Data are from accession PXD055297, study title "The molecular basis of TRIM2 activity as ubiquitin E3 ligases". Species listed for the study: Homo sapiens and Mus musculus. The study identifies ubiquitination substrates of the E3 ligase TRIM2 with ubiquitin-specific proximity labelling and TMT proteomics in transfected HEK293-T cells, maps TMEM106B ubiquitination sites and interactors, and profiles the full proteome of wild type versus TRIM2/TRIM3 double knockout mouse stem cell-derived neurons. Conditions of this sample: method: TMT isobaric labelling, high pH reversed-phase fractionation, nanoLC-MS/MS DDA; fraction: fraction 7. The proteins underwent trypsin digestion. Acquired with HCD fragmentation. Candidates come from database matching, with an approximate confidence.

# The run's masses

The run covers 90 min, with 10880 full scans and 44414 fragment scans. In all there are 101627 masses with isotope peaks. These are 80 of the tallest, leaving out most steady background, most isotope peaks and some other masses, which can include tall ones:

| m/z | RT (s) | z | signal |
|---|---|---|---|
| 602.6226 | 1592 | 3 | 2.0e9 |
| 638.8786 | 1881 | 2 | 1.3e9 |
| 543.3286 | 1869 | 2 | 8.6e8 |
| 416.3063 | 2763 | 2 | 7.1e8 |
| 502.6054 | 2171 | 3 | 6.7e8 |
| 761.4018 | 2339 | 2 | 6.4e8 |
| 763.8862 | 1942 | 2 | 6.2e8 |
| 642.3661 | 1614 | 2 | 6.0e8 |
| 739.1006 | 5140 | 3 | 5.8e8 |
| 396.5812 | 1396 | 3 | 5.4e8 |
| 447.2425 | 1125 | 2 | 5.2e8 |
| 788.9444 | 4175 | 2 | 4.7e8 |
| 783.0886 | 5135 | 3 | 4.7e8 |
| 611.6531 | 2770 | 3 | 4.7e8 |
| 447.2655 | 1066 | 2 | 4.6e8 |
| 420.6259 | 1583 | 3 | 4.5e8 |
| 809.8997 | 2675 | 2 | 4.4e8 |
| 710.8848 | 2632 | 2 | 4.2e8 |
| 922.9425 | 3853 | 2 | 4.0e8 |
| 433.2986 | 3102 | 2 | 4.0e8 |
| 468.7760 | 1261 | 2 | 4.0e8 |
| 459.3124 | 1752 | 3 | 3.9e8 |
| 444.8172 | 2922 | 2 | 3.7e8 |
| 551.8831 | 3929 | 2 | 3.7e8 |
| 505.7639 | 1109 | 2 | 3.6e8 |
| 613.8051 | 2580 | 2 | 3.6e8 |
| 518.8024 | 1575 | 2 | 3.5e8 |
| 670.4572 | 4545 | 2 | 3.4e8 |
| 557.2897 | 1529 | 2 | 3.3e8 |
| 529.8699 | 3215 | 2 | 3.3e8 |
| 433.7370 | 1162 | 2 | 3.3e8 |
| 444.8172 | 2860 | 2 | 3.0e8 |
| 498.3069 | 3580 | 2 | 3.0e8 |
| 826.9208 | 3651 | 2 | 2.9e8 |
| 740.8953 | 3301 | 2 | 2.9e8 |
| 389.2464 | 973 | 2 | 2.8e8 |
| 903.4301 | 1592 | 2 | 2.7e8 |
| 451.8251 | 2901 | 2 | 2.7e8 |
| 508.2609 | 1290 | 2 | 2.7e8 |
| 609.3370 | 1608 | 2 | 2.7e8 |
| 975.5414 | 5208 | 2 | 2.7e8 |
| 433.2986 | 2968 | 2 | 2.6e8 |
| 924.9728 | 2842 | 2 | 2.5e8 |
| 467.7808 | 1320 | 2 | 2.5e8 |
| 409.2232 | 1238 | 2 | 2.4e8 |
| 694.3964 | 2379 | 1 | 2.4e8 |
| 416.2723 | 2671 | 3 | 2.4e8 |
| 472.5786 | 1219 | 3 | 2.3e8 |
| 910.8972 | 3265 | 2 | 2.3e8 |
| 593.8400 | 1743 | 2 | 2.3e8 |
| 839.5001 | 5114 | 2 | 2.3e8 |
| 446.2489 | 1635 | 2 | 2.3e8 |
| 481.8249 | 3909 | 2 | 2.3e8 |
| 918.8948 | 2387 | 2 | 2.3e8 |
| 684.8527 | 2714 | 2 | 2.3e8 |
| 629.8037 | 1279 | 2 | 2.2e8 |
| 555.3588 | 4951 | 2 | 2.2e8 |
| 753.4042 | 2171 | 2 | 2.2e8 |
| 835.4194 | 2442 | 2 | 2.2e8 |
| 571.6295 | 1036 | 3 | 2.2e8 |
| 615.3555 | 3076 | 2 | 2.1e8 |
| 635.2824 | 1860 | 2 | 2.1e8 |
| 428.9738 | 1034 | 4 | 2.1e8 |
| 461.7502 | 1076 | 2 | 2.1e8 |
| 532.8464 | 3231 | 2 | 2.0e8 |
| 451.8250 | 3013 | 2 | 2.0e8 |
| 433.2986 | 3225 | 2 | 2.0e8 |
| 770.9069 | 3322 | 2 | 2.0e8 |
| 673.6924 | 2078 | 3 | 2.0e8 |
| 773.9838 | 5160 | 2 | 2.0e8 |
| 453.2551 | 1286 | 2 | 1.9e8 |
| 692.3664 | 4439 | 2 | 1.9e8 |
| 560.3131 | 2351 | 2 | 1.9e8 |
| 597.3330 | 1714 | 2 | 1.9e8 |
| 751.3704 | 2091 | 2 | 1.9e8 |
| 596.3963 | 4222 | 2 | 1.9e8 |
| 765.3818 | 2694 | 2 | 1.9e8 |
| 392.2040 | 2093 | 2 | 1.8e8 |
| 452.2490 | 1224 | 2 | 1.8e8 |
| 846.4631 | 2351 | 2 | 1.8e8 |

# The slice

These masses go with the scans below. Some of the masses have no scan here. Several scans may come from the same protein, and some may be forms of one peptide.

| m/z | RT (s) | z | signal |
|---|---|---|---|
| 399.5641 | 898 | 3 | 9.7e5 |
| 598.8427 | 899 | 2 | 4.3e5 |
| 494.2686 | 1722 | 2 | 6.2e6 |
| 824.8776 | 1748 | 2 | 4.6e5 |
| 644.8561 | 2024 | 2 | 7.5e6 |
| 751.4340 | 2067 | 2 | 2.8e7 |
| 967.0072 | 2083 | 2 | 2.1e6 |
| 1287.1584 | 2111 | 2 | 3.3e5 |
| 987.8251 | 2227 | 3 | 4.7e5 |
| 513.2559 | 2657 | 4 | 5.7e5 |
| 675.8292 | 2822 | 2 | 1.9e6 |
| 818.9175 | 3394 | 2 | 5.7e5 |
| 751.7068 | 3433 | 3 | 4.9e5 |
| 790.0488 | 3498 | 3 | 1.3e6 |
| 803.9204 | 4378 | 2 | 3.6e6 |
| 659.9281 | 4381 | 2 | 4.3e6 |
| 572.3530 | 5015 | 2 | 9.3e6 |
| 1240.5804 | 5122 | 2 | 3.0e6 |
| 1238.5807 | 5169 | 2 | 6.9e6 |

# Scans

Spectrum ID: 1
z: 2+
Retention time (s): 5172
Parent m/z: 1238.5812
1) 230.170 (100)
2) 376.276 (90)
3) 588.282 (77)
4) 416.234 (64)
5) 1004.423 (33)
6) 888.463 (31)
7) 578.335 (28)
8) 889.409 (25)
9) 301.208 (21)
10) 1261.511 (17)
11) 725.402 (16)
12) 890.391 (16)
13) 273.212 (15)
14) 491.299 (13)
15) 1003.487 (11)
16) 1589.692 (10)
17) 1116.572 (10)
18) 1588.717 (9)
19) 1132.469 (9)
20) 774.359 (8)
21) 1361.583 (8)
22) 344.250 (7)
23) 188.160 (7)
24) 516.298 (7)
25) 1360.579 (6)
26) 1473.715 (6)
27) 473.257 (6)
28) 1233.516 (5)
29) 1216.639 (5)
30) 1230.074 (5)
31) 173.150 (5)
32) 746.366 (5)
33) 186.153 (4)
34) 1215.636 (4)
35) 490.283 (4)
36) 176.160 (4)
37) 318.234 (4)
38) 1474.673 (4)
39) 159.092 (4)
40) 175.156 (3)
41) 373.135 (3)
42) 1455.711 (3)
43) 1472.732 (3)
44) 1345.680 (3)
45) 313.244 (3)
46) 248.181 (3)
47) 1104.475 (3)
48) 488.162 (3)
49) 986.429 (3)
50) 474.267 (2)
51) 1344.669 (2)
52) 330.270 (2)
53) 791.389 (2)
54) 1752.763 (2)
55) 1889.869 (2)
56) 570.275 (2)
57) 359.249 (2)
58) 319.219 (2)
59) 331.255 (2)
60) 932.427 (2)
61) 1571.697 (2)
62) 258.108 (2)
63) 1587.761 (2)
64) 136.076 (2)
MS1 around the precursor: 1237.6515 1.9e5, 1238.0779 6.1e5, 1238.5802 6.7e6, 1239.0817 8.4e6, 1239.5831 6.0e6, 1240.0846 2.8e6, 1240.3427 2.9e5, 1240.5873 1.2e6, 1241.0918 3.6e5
Marked peaks: Imm-Y = 136.076 | Imm-W = 159.092 | whole tag = 230.170 | QE internal = 258.108 | a1 = 273.212 | b1 = 301.208 | y1-NH3 = 359.249 | DQE internal = 373.135 | y1 = 376.276 | b2 = 416.234 | b3 = 473.257 | y2-NH3 = 474.267 | DDQE internal = 488.162 | y2 = 491.299 | b4-H2O = 570.275 | y3 = 578.335 | b4 = 588.282 | y4 = 725.402 | a5 = 746.366 | b5 = 774.359 | y5 = 888.463 | y6 = 1003.487 | b7 = 1004.423 | a8 = 1104.475 | y7 = 1116.572 | b8 = 1132.469 | y8 = 1215.636 | y8 M+1 = 1216.639 | p-NH3++ = 1230.074 | a9 = 1233.516 | b9 = 1261.511 | y9 = 1344.669 | y9 M+1 = 1345.680 | b10 = 1360.579 | b10 M+1 = 1361.583 | y10-NH3 = 1455.711 | y10 = 1472.732 | b12-NH3 = 1571.697 | y11 = 1587.761 | b12 = 1588.717
Assignment: [TMT6plex]-ADGDWDDQEVLDYFSDK[TMT6plex]
Match probability: 99%
From: Bcl-2-associated transcription factor 1 (Bclaf1, Q8K019)

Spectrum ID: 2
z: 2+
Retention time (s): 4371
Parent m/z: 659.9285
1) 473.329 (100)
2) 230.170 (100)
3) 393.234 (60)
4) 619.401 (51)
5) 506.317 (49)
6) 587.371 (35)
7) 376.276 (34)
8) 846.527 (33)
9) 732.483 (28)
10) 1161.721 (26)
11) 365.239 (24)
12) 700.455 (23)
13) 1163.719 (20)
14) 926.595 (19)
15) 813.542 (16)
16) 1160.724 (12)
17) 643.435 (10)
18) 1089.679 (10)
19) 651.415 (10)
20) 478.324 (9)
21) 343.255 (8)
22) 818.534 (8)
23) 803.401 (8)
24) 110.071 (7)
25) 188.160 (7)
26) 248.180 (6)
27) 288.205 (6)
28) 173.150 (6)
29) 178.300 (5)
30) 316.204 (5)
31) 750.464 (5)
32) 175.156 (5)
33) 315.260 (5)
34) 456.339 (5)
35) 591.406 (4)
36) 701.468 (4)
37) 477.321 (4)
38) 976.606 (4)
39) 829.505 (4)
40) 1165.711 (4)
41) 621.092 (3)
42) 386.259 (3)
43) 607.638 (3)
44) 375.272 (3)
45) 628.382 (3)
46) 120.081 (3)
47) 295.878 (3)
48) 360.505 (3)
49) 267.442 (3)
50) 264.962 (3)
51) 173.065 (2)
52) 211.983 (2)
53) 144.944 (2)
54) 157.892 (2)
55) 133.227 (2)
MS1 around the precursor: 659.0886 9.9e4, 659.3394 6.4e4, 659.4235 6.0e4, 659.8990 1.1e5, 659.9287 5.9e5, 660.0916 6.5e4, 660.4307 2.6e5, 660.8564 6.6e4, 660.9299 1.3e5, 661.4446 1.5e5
Marked peaks: whole tag = 230.170 | a1 = 365.239 | y1 = 376.276 | b1 = 393.234 | y2 = 473.329 | a2 = 478.324 | b2 = 506.317 | y3 = 587.371 | a3 = 591.406 | b3 = 619.401 | p-NH3++ = 651.415 | y4 = 700.455 | b4 = 732.483 | y5 = 813.542 | a5 = 818.534 | b5-NH3 = 829.505 | b5 = 846.527
Assignment: [TMT6plex]-YLLLNPK[TMT6plex]
Match probability: 75%
Other possibilities: [TMT6plex]-LYILNPK[TMT6plex] (10%)
The evidence is split between these peptides.

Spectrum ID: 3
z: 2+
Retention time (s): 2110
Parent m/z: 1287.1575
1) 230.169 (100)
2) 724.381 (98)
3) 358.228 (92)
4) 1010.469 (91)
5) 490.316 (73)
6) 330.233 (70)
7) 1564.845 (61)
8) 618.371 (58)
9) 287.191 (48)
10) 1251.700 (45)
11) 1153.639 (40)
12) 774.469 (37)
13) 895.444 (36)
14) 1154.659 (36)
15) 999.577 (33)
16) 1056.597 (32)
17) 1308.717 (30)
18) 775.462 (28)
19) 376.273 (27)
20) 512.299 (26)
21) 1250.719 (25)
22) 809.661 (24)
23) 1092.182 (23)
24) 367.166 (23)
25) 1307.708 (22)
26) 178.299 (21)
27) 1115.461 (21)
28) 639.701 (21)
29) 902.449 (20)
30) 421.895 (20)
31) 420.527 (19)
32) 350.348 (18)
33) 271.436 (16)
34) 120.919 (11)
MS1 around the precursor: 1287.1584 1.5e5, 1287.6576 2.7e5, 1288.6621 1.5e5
Marked peaks: whole tag = 230.169 | b1 = 287.191 | a2 = 330.233 | b2 = 358.228 | y1 = 376.273 | y3 = 490.316 | b4 = 512.299 | y4 = 618.371 | b6 = 724.381 | y6 = 774.469 | b8 = 895.444 | y8 = 999.577 | b9 = 1010.469 | y9 = 1056.597 | y10 = 1153.639 | y11 = 1250.719 | y12 = 1307.708 | y12 M+1 = 1308.717
Assignment: [TMT6plex]-GAPGPDGNN[Deamidated]GAQGPPGPQGVQGGK[TMT6plex]
Match probability: 90%
From: Collagen alpha-2(I) chain (Col1a2, Q01149)

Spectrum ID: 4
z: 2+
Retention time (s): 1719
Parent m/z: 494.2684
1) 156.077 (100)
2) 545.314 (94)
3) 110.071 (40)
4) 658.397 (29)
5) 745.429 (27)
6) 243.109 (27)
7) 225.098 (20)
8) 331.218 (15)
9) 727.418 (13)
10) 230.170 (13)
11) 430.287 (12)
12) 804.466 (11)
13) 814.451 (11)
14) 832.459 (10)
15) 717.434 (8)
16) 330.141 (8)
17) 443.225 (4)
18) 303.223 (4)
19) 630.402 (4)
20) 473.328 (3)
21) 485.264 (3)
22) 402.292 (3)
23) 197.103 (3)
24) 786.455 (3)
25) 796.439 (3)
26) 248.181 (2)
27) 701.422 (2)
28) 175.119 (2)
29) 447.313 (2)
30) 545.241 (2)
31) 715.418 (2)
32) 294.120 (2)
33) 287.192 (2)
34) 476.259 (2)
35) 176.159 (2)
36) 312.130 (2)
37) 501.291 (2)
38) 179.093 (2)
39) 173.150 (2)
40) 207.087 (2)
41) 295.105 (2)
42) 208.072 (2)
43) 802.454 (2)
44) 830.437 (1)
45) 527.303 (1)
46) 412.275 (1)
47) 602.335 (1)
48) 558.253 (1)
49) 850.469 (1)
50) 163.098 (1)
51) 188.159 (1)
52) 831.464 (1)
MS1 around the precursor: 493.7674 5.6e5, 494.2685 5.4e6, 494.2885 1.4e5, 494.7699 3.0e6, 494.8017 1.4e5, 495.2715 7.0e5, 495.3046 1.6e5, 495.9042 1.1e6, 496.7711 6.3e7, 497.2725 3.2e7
Marked peaks: Imm-H = 110.071 | y1 = 156.077 | y2-H2O = 225.098 | whole tag = 230.170 | y2 = 243.109 | a1 = 303.223 | y3-H2O = 312.130 | y3 = 330.141 | b1 = 331.218 | a2 = 402.292 | b2-H2O = 412.275 | b2 = 430.287 | y4 = 443.225 | p-H2O++ = 485.264 | b3-H2O = 527.303 | b3 = 545.314 | y5 = 558.253 | a4 = 630.402 | b4 = 658.397 | a5 = 717.434 | b5-H2O = 727.418 | b5 = 745.429 | a6 = 804.466 | b6-H2O = 814.451 | b6 = 832.459
Assignment: [TMT6plex]-TVDLSSH
Match probability: 95%
Other possibilities: [TMT6plex]-TVDISSH (5%)
Mass alone cannot separate the I and L versions.
From: Dolichyl-diphosphooligosaccharide--protein glycosyltransferase subunit 1 (Rpn1, Q91YQ5) (or a close relative)

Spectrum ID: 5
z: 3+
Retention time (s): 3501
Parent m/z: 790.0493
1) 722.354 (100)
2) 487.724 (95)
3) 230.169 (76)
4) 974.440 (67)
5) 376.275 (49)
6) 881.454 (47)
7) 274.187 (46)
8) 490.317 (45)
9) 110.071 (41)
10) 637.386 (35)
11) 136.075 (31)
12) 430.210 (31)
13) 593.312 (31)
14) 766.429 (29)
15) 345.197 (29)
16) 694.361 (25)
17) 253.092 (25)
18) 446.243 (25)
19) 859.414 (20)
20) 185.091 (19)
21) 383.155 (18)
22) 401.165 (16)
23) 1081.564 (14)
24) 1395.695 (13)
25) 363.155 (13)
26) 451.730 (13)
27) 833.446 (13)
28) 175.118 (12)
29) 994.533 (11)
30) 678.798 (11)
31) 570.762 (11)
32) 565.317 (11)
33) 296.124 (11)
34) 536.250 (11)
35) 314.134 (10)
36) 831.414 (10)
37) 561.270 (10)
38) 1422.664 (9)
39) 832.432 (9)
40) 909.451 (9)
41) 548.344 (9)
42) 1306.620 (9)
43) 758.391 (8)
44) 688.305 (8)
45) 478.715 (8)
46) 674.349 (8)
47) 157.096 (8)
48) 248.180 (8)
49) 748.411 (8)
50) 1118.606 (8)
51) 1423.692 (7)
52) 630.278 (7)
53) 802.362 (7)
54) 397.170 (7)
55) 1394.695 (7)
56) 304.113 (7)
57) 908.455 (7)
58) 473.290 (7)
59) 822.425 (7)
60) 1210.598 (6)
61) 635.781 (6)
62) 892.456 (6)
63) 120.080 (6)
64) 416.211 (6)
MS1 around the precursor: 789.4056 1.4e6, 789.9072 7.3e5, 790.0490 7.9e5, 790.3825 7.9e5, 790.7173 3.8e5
Marked peaks: Imm-H = 110.071 | Imm-F = 120.080 | PS-CO internal = 157.096 | PS internal = 185.091 | whole tag = 230.169 | HD internal = 253.092 | PSE-H2O internal = 296.124 | SES internal = 304.113 | PSE internal = 314.134 | b1 = 345.197 | y1 = 376.275 | PSES internal = 401.165 | b5++ = 430.210 | b2 = 446.243 | y2-NH3 = 473.290 | b6-H2O++ = 478.715 | b6++ = 487.724 | y2 = 490.317 | b7++ = 536.250 | a3 = 565.317 | b8-H2O++ = 570.762 | b3 = 593.312 | y3 = 637.386 | b10-H2O++ = 678.798 | a4 = 694.361 | b4 = 722.354 | y4-H2O = 748.411 | y4 = 766.429 | a5 = 831.414 | b5 = 859.414 | y5 = 881.454 | b6 = 974.440 | y6 = 994.533 | y7 = 1081.564 | y10 = 1394.695
Assignment: [TMT6plex]-DTFEHDPSESIDEFNK[TMT6plex]
Match probability: 99%
From: Bcl-2-associated transcription factor 1 (Bclaf1, Q8K019)

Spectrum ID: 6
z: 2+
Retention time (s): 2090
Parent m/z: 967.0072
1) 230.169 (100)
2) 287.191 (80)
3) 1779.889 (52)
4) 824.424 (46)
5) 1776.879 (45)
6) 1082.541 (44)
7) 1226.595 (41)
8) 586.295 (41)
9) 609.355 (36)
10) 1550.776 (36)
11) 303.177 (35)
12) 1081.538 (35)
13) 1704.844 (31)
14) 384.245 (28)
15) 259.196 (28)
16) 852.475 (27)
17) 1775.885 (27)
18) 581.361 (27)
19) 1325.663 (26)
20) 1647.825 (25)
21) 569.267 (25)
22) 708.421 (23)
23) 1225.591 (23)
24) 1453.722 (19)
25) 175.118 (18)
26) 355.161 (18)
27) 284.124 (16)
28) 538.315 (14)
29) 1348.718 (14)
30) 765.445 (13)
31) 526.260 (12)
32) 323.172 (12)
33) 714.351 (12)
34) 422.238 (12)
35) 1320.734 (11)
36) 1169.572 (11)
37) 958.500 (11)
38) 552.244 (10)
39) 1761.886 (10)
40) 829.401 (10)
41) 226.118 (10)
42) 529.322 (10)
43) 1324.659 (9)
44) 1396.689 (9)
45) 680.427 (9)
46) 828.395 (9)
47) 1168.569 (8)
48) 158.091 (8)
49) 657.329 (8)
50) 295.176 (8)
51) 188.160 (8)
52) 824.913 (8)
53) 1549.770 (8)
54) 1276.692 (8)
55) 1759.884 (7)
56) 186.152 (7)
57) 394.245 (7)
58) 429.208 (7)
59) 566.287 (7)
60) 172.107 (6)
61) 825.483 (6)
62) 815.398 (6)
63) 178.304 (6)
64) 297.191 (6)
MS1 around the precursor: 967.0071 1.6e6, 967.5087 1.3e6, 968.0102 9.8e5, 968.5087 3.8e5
Marked peaks: y1-NH3 = 158.091 | y1 = 175.118 | PGA internal = 226.118 | whole tag = 230.169 | a1 = 259.196 | PGE internal = 284.124 | b1 = 287.191 | y3 = 303.177 | PPGA internal = 323.172 | APGE internal = 355.161 | b2 = 384.245 | PPGAV internal = 422.238 | b4 = 538.315 | y6-NH3 = 569.267 | a5 = 581.361 | y6 = 586.295 | b5 = 609.355 | y7 = 657.329 | a6 = 680.427 | b6 = 708.421 | y8 = 714.351 | b7 = 765.445 | y19-NH3++ = 815.398 | y9 = 828.395 | b8 = 852.475 | p-NH3++ = 958.500 | y12 = 1081.538 | y12 M+1 = 1082.541 | y13 = 1168.569 | y13 M+1 = 1169.572 | y14 = 1225.591 | b13 = 1276.692 | y15 = 1324.659 | y18 = 1549.770
Assignment: [TMT6plex]-GPPGAVGSPGVNGAPGEAGR
Match probability: 99%
From: Collagen alpha-2(I) chain (Col1a2, Q01149)

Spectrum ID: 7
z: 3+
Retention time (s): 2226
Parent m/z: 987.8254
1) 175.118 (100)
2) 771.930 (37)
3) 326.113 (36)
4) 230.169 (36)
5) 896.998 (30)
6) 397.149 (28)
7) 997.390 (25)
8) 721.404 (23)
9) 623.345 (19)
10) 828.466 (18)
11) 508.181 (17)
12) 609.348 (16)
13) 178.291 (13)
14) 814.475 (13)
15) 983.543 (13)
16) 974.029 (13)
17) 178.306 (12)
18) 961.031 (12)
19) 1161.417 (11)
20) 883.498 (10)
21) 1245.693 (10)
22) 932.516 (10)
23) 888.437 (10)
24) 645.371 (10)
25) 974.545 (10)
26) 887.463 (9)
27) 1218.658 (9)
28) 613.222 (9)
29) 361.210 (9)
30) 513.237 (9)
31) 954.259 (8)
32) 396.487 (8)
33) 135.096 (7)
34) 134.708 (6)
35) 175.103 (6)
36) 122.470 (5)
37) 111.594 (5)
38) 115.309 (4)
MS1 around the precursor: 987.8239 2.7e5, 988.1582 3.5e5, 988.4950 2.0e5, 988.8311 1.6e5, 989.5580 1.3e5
Marked peaks: y1 = 175.118 | whole tag = 230.169 | y2 = 326.113 | y3 = 397.149 | y4-H2O = 508.181 | y5 = 613.222 | b8++ = 623.345 | b10++ = 721.404 | b11++ = 771.930 | b12++ = 828.466 | b7 = 888.437 | b13++ = 896.998 | b14++ = 932.516 | b15-H2O++ = 974.029 | y9 = 997.390 | b20++ = 1218.658 | b8 = 1245.693
Assignment: [TMT6plex]-ENSGAAEK[TMT6plex]PVTIHATPEGTSEAC[Trioxidation]R
Match probability: 90%
From: Insulin-like growth factor 2 mRNA-binding protein 2 (Igf2bp2, Q5SF07)

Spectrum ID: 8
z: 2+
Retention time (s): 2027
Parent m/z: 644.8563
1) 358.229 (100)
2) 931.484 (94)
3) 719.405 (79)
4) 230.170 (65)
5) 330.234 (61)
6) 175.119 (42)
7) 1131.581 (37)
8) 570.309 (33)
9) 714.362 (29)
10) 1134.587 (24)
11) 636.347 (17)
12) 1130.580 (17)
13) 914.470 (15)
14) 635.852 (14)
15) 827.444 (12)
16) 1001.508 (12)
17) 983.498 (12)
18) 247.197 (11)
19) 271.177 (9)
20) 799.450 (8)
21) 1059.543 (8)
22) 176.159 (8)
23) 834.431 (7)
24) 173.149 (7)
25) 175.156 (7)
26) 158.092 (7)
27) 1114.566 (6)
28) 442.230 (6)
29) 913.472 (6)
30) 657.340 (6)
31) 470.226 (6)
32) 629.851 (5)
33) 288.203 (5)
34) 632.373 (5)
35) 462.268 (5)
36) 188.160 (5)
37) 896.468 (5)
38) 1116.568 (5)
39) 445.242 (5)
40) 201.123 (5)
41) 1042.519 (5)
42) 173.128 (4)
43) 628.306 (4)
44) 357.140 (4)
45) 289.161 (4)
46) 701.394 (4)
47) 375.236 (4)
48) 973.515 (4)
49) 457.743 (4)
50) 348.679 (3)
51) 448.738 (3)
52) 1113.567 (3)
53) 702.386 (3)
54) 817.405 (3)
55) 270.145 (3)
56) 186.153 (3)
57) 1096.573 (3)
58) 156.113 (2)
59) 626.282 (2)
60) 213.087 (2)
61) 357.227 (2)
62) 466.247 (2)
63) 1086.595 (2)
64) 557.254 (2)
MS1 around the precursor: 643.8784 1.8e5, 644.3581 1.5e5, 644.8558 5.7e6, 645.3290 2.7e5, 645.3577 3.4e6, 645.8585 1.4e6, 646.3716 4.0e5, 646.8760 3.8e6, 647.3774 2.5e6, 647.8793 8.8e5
Marked peaks: y1-NH3 = 158.092 | IS-CO internal = 173.128 | y1 = 175.119 | IS internal = 201.123 | PD internal = 213.087 | whole tag = 230.170 | y2-NH3 = 271.177 | y2 = 288.203 | a1 = 330.234 | PDSG internal = 357.140 | y3-H2O = 357.227 | b1 = 358.229 | y3 = 375.236 | y4-NH3 = 445.242 | y4 = 462.268 | y9++ = 466.247 | PDSGI internal = 470.226 | PDSGIS internal = 557.254 | b3 = 570.309 | y6 = 632.373 | p-H2O++ = 635.852 | p-NH3++ = 636.347 | b4 = 657.340 | y7-H2O = 701.394 | b5 = 714.362 | y7 = 719.405 | a6 = 799.450 | y8-NH3 = 817.405 | b6 = 827.444 | y8 = 834.431 | b7-H2O = 896.468 | y9-H2O = 913.472 | b7 = 914.470 | y9 = 931.484 | a8 = 973.515 | b8-H2O = 983.498 | b8 = 1001.508
Assignment: [TMT6plex]-QPDSGISSIR
Match probability: 99%
From: Dolichyl-diphosphooligosaccharide--protein glycosyltransferase subunit 1 (Rpn1, Q91YQ5)

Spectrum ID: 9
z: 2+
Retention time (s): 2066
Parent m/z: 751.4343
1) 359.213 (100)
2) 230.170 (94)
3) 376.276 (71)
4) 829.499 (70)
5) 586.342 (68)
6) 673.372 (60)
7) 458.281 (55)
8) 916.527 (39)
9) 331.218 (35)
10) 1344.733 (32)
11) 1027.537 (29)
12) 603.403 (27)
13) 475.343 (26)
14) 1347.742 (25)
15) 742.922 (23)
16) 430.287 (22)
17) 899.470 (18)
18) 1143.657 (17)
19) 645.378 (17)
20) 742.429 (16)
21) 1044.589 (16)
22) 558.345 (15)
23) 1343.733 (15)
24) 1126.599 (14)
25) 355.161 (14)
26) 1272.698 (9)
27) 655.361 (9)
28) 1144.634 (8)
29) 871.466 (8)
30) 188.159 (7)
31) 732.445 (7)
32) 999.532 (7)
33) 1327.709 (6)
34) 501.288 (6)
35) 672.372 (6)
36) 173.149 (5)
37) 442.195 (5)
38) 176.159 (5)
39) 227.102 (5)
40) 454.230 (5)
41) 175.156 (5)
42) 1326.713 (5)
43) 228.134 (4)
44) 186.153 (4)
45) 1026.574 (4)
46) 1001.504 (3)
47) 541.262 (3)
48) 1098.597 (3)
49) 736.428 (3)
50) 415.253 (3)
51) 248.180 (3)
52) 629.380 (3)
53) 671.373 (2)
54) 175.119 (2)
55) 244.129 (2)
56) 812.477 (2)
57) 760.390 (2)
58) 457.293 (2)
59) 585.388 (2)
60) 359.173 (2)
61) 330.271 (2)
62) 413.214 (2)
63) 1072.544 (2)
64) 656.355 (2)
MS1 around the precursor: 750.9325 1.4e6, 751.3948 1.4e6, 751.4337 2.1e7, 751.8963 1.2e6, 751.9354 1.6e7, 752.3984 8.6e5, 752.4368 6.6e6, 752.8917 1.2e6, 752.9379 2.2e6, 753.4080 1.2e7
Marked peaks: PE internal = 227.102 | VQ internal = 228.134 | whole tag = 230.170 | a1 = 331.218 | PEQ internal = 355.161 | b1 = 359.213 | y1 = 376.276 | y5++ = 415.253 | a2 = 430.287 | QSPE internal = 442.195 | PEQV internal = 454.230 | b2 = 458.281 | y2 = 475.343 | a3 = 558.345 | b3 = 586.342 | y3 = 603.403 | a4 = 645.378 | b4-H2O = 655.361 | b4 = 673.372 | y4 = 732.445 | p-H2O++ = 742.429 | p-NH3++ = 742.922 | y5-NH3 = 812.477 | y5 = 829.499 | b6 = 899.470 | y6 = 916.527 | y7-H2O = 1026.574 | y7 = 1044.589 | a8 = 1098.597 | b8 = 1126.599 | y8 = 1143.657
Assignment: [TMT6plex]-EVQSPEQVK[TMT6plex]
Match probability: 99%
From: Bcl-2-associated transcription factor 1 (Bclaf1, Q8K019)

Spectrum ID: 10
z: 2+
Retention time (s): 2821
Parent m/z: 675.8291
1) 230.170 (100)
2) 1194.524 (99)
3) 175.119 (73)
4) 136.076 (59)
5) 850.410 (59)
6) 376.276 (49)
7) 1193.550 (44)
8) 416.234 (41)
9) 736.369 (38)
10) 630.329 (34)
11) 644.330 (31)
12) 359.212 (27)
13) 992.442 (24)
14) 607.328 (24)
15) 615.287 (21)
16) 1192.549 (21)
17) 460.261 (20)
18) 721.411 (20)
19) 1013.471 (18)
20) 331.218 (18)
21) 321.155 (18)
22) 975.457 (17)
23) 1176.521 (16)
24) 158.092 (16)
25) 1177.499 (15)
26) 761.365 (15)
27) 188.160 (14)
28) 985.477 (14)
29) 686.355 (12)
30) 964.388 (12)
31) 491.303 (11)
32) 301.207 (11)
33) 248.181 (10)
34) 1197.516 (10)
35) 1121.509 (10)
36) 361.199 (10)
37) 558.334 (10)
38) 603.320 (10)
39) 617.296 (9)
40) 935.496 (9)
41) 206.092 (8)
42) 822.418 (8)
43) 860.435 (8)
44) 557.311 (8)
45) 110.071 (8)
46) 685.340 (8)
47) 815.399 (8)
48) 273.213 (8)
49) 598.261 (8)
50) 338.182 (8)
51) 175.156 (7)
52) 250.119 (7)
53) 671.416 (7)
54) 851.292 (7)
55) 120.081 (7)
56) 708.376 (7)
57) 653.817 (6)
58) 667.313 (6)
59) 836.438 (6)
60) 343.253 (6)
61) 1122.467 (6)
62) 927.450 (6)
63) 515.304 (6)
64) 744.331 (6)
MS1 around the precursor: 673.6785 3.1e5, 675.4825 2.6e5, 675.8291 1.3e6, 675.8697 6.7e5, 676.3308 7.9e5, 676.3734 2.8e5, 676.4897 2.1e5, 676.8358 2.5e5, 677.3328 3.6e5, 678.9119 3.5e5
Marked peaks: Imm-F = 120.081 | Imm-Y = 136.076 | y1-NH3 = 158.092 | y1 = 175.119 | whole tag = 230.170 | y2-NH3 = 321.155 | a1 = 331.218 | y2 = 338.182 | b1 = 359.212 | b2 = 460.261 | y4-NH3 = 598.261 | b3 = 607.328 | y4 = 615.287 | p-NH3++ = 667.313 | a4 = 708.376 | b4 = 736.369 | y5 = 744.331 | a5 = 822.418 | b5 = 850.410 | a6 = 985.477 | y7 = 992.442 | b6 = 1013.471
Assignment: [TMT6plex]-ETFENYYR
Match probability: 99%
From: Exocyst complex component 6 (Exoc6, Q8R313) (or a close relative)
Probable co-eluting peptide: [TMT6plex]-ADVDMVDK[TMT6plex] (2+), giving y1 = 376.276 | b2 = 416.234 | y2 = 491.303 | b3 = 515.304 | b4 = 630.329 | y4 = 721.411 | b5 = 761.365 | y5 = 836.438 | b6 = 860.435 | b7 = 975.457

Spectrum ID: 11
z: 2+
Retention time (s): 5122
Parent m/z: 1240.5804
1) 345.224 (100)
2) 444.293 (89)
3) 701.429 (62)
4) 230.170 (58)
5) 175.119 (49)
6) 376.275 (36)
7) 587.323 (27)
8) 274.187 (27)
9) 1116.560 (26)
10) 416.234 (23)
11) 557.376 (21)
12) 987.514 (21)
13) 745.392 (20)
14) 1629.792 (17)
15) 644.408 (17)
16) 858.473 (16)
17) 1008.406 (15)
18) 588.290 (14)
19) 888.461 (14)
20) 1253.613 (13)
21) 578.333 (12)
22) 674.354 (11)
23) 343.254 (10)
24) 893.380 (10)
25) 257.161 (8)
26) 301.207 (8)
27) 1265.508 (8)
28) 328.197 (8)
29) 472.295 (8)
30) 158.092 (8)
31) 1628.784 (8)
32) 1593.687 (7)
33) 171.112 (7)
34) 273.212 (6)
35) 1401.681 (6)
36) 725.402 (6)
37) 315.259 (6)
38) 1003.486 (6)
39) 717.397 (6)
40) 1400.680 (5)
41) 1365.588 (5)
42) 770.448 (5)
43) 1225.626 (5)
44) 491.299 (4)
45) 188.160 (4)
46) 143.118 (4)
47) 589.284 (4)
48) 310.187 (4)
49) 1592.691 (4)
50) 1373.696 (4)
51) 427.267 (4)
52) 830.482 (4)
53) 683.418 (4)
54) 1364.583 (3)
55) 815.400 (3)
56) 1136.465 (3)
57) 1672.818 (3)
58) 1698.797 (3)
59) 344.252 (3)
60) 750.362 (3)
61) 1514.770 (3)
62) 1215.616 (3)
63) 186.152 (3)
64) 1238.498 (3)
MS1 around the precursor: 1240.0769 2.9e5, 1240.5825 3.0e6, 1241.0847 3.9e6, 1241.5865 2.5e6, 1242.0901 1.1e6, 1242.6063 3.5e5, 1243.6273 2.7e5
Compared with scan 1, this peptide measures about 4.00 Da heavier. Shared peaks include scan 1's b4, y1, y2, y3, y4, y5, y6 and y7. Shifted by that mass: scan 1's b7 to 1008.406, b8 to 1136.465, b9 to 1265.508, b10 to 1364.583, b12 to 1592.691.
Marked peaks: whole tag = 230.170 | a1 = 273.212 | b1 = 301.207 | y1 = 376.275 | b2 = 416.234 | y2 = 491.299 | y3 = 578.333 | b4 = 588.290 | y4 = 725.402 | y5 = 888.461 | b6 = 893.380 | y6 = 1003.486 | b7 = 1008.406 | y7 = 1116.560 | b8 = 1136.465 | b9 = 1265.508 | b10 = 1364.583 | b10 M+1 = 1365.588 | b12 = 1592.691 | b12 M+1 = 1593.687
Assignment: [TMT6plex]-ADGDW[Trp->Kynurenin]DDQEVLDYFSDK[TMT6plex]
Match probability: 90%
From: Bcl-2-associated transcription factor 1 (Bclaf1, Q8K019)

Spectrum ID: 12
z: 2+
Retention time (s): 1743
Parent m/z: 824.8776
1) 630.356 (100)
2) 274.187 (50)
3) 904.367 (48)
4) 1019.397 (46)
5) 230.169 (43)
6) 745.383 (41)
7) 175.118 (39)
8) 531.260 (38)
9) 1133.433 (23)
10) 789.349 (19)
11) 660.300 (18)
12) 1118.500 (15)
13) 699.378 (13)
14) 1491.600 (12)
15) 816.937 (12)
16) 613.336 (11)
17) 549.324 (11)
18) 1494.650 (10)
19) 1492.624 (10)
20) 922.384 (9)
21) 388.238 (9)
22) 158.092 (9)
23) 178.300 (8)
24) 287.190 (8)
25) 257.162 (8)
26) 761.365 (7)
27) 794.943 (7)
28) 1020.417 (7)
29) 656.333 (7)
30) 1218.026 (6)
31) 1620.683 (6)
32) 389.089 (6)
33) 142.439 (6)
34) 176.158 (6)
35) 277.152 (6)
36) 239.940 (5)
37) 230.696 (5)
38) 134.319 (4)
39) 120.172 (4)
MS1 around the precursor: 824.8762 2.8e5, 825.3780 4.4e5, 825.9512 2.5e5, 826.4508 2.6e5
Marked peaks: y1-NH3 = 158.092 | y1 = 175.118 | whole tag = 230.169 | y2-NH3 = 257.162 | y2 = 274.187 | b1 = 287.190 | a2 = 388.238 | b3 = 531.260 | y5-NH3 = 613.336 | y5 = 630.356 | b4 = 660.300 | y6 = 745.383 | b5 = 789.349 | b6 = 904.367 | b7 = 1019.397 | y9 = 1118.500 | b8 = 1133.433
Assignment: [TMT6plex]-GEDEEDN[Deamidated]NLEVR
Match probability: 99%
From: Dolichyl-diphosphooligosaccharide--protein glycosyltransferase subunit 1 (Rpn1, Q91YQ5)

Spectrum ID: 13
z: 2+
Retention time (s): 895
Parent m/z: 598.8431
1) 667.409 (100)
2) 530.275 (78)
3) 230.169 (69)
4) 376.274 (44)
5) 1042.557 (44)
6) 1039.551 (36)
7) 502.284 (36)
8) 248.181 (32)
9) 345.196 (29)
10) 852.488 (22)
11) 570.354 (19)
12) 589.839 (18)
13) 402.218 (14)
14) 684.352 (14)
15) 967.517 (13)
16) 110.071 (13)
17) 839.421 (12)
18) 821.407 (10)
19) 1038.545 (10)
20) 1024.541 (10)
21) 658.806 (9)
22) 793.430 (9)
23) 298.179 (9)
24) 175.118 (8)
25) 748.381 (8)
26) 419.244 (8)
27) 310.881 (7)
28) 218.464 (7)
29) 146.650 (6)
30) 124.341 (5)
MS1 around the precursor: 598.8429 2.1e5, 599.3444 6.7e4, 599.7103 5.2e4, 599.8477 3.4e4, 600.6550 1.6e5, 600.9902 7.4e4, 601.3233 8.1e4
Marked peaks: Imm-H = 110.071 | whole tag = 230.169 | b1 = 345.196 | y1 = 376.274 | b2 = 402.218 | a3 = 502.284 | b3 = 530.275 | y3 = 570.354 | p-H2O++ = 589.839 | y4 = 667.409 | b5 = 684.352 | b6 = 821.407 | y6 = 852.488
Assignment: [TMT6plex]-DGQPGHK[TMT6plex]
Match probability: 99%
From: Collagen alpha-2(I) chain (Col1a2, Q01149)

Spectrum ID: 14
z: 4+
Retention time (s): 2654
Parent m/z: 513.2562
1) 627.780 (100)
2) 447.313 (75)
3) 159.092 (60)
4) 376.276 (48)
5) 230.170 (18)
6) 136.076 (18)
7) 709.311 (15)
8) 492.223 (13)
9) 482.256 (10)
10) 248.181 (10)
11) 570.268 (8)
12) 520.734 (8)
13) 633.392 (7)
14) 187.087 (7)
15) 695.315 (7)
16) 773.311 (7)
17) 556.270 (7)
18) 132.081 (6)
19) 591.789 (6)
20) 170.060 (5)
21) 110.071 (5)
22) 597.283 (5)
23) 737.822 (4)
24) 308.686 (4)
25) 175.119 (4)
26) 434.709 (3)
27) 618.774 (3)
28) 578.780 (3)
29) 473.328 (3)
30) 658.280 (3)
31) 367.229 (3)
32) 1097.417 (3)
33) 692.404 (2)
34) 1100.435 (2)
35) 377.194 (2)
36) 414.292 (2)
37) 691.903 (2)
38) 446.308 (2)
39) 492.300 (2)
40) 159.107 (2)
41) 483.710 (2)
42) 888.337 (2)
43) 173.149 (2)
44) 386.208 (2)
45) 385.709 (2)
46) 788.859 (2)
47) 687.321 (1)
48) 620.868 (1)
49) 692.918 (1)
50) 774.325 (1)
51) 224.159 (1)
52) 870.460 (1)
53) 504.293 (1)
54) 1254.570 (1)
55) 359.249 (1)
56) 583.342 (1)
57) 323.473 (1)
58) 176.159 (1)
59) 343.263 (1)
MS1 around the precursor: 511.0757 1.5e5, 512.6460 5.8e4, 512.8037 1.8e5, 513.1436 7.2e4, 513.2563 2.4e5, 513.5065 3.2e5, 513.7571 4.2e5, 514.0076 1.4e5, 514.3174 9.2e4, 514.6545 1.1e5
Marked peaks: Imm-H = 110.071 | Imm-Y = 136.076 | Imm-W = 159.092 | y2++ = 224.159 | whole tag = 230.170 | y3-NH3++ = 308.686 | y1-NH3 = 359.249 | b1 = 367.229 | y1 = 376.276 | b4++ = 377.194 | b5++ = 434.709 | y2 = 447.313 | b2 = 482.256 | b6-NH3++ = 483.710 | b6++ = 492.223 | b7++ = 520.734 | b8++ = 570.268 | b3 = 597.283 | b9-H2O++ = 618.774 | b9++ = 627.780 | y3 = 633.392 | b10++ = 709.311
Assignment: [TMT6plex]-HDDRDDGVDYWAK[TMT6plex]
Match probability: 99%
From: Bcl-2-associated transcription factor 1 (Bclaf1, Q8K019)

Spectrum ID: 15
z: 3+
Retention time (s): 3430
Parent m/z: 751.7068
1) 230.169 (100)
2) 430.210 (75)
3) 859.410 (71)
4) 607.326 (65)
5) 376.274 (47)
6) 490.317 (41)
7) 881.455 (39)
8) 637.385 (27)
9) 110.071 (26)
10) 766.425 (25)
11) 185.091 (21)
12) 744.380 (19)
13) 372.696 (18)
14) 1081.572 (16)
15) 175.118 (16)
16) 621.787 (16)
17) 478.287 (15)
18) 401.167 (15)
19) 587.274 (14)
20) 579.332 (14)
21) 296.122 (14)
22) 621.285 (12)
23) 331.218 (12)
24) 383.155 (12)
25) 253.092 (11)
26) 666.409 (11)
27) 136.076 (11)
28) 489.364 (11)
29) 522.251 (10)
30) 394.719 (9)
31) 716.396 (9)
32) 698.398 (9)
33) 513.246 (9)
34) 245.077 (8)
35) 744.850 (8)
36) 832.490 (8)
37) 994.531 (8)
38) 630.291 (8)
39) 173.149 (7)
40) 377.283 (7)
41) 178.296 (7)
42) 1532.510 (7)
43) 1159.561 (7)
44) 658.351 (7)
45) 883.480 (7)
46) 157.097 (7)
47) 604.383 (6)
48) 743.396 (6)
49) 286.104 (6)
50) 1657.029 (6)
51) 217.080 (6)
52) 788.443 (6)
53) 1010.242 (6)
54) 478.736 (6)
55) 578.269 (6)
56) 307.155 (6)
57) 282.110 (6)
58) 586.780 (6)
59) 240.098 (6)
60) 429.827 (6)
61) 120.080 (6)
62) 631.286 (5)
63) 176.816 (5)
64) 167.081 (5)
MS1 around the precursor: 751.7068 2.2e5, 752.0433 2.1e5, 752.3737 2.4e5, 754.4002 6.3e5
Relative to scan 5, the neutral mass is about 115.03 Da lighter. The peaks in common include that scan's y1, y2, y3, y4, y5, y6 and y7. Shifted by that mass, divided by the ion's charge: that scan's b2 to 331.218 (b1 here), b3 to 478.287 (b2 here), b4 to 607.326 (b3 here), b5 to 744.380 (b4 here), b5++ to 372.696 (b4++ here).
Marked peaks: Imm-H = 110.071 | Imm-F = 120.080 | PS-CO internal = 157.097 | PS-H2O internal = 167.081 | PS internal = 185.091 | SE internal = 217.080 | whole tag = 230.169 | DE internal = 245.077 | HD internal = 253.092 | b1 = 331.218 | b4++ = 372.696 | y1 = 376.274 | PSES internal = 401.167 | b5++ = 430.210 | b2 = 478.287 | b6++ = 478.736 | y2 = 490.317 | b7-H2O++ = 513.246 | b7++ = 522.251 | a3 = 579.332 | b8++ = 586.780 | b3 = 607.326 | b9-H2O++ = 621.285 | b9-H2O++ M+1 = 621.787 | b9++ = 630.291 | y3 = 637.385 | b4 = 744.380 | y4 = 766.425 | b5 = 859.410 | y5 = 881.455 | y6 = 994.531 | y7 = 1081.572
Assignment: [TMT6plex]-TFEHDPSESIDEFNK[TMT6plex]
Match probability: 99%
From: Bcl-2-associated transcription factor 1 (Bclaf1, Q8K019)

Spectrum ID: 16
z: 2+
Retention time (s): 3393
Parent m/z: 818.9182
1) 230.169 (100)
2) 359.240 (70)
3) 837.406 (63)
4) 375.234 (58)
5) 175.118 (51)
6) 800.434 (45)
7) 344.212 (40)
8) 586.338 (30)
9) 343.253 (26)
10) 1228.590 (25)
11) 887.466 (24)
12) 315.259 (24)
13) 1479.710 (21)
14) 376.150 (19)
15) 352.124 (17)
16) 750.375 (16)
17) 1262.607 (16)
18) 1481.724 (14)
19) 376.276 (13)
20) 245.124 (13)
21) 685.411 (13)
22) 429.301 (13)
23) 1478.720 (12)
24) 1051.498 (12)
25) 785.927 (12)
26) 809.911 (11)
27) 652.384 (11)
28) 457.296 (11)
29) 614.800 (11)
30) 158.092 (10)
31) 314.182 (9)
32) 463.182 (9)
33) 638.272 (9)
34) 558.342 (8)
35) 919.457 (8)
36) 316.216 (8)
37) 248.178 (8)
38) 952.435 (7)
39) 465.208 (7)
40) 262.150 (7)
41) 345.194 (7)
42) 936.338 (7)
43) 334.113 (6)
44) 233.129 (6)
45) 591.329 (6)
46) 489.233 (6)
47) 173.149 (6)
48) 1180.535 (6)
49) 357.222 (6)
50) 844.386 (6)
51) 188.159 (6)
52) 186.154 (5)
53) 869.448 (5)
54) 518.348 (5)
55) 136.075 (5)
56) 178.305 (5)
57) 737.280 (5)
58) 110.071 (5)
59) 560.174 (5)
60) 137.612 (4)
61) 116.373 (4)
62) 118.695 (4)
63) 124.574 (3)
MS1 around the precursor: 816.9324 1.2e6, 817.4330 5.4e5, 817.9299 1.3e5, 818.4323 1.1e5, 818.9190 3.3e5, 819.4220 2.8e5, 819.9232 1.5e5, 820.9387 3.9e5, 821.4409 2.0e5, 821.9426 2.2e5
Marked peaks: Imm-Y = 136.075 | y1-NH3 = 158.092 | y1 = 175.118 | whole tag = 230.169 | y2-NH3 = 245.124 | y2 = 262.150 | a1 = 316.216 | b1 = 344.212 | y3-H2O = 357.222 | y3 = 375.234 | PYD internal = 376.150 | a2 = 429.301 | b2 = 457.296 | DSPY internal = 463.182 | PYDI internal = 489.233 | a3 = 558.342 | b3 = 586.338 | b4 = 685.411 | y6 = 750.375 | b5 = 800.434 | p-H2O++ = 809.911 | y7 = 837.406 | b6-H2O = 869.448 | b6 = 887.466 | y8 = 952.435 | y9 = 1051.498 | y10 = 1180.535 | b9 = 1262.607
Assignment: [TMT6plex]-NIQ[Deamidated]VDSPYDISR
Match probability: 99%
From: Dolichyl-diphosphooligosaccharide--protein glycosyltransferase subunit 1 (Rpn1, Q91YQ5)

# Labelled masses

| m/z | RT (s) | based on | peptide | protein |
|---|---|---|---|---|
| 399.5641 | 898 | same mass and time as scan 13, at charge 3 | [TMT6plex]-DGQPGHK[TMT6plex] | Col1a2 |
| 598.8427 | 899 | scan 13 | [TMT6plex]-DGQPGHK[TMT6plex] | Col1a2 |
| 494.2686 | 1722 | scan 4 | [TMT6plex]-TVDLSSH | Rpn1 (or a close relative) |
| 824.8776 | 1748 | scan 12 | [TMT6plex]-GEDEEDN[Deamidated]NLEVR | Rpn1 |
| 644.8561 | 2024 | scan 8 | [TMT6plex]-QPDSGISSIR | Rpn1 |
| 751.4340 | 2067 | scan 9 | [TMT6plex]-EVQSPEQVK[TMT6plex] | Bclaf1 |
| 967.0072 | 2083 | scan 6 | [TMT6plex]-GPPGAVGSPGVNGAPGEAGR | Col1a2 |
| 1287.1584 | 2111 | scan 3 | [TMT6plex]-GAPGPDGNN[Deamidated]GAQGPPGPQGVQGGK[TMT6plex] | Col1a2 |
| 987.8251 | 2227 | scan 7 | [TMT6plex]-ENSGAAEK[TMT6plex]PVTIHATPEGTSEAC[Trioxidation]R | Igf2bp2 |
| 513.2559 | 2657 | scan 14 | [TMT6plex]-HDDRDDGVDYWAK[TMT6plex] | Bclaf1 |
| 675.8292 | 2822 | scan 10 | [TMT6plex]-ETFENYYR | Exoc6 (or a close relative) |
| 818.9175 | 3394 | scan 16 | [TMT6plex]-NIQ[Deamidated]VDSPYDISR | Rpn1 |
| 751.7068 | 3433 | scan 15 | [TMT6plex]-TFEHDPSESIDEFNK[TMT6plex] | Bclaf1 |
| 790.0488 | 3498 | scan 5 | [TMT6plex]-DTFEHDPSESIDEFNK[TMT6plex] | Bclaf1 |
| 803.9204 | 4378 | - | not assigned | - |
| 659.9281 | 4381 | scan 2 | [TMT6plex]-YLLLNPK[TMT6plex] (uncertain) | - |
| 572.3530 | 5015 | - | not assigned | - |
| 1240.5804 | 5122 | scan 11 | [TMT6plex]-ADGDW[Trp->Kynurenin]DDQEVLDYFSDK[TMT6plex] | Bclaf1 |
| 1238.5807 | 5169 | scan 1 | [TMT6plex]-ADGDWDDQEVLDYFSDK[TMT6plex] | Bclaf1 |

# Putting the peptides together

- Scans 1, 5, 9, 11, 14 and 15: 5 peptides of Bcl-2-associated transcription factor 1 (Bclaf1, Q8K019). These scans cover residues 189-204, 369-385, 491-499 and 848-860 of its 919 residues.
- Scans 3, 6 and 13: 3 peptides of Collagen alpha-2(I) chain (Col1a2, Q01149). These scans cover residues 526-549, 913-932 and 945-951 of its 1372 residues.
- Scans 4, 8, 12 and 16: 4 peptides of Dolichyl-diphosphooligosaccharide--protein glycosyltransferase subunit 1 (Rpn1, Q91YQ5). These scans cover residues 40-46, 91-102, 270-279 and 381-392 of its 608 residues. 1 of the peptides could also come from a close relative.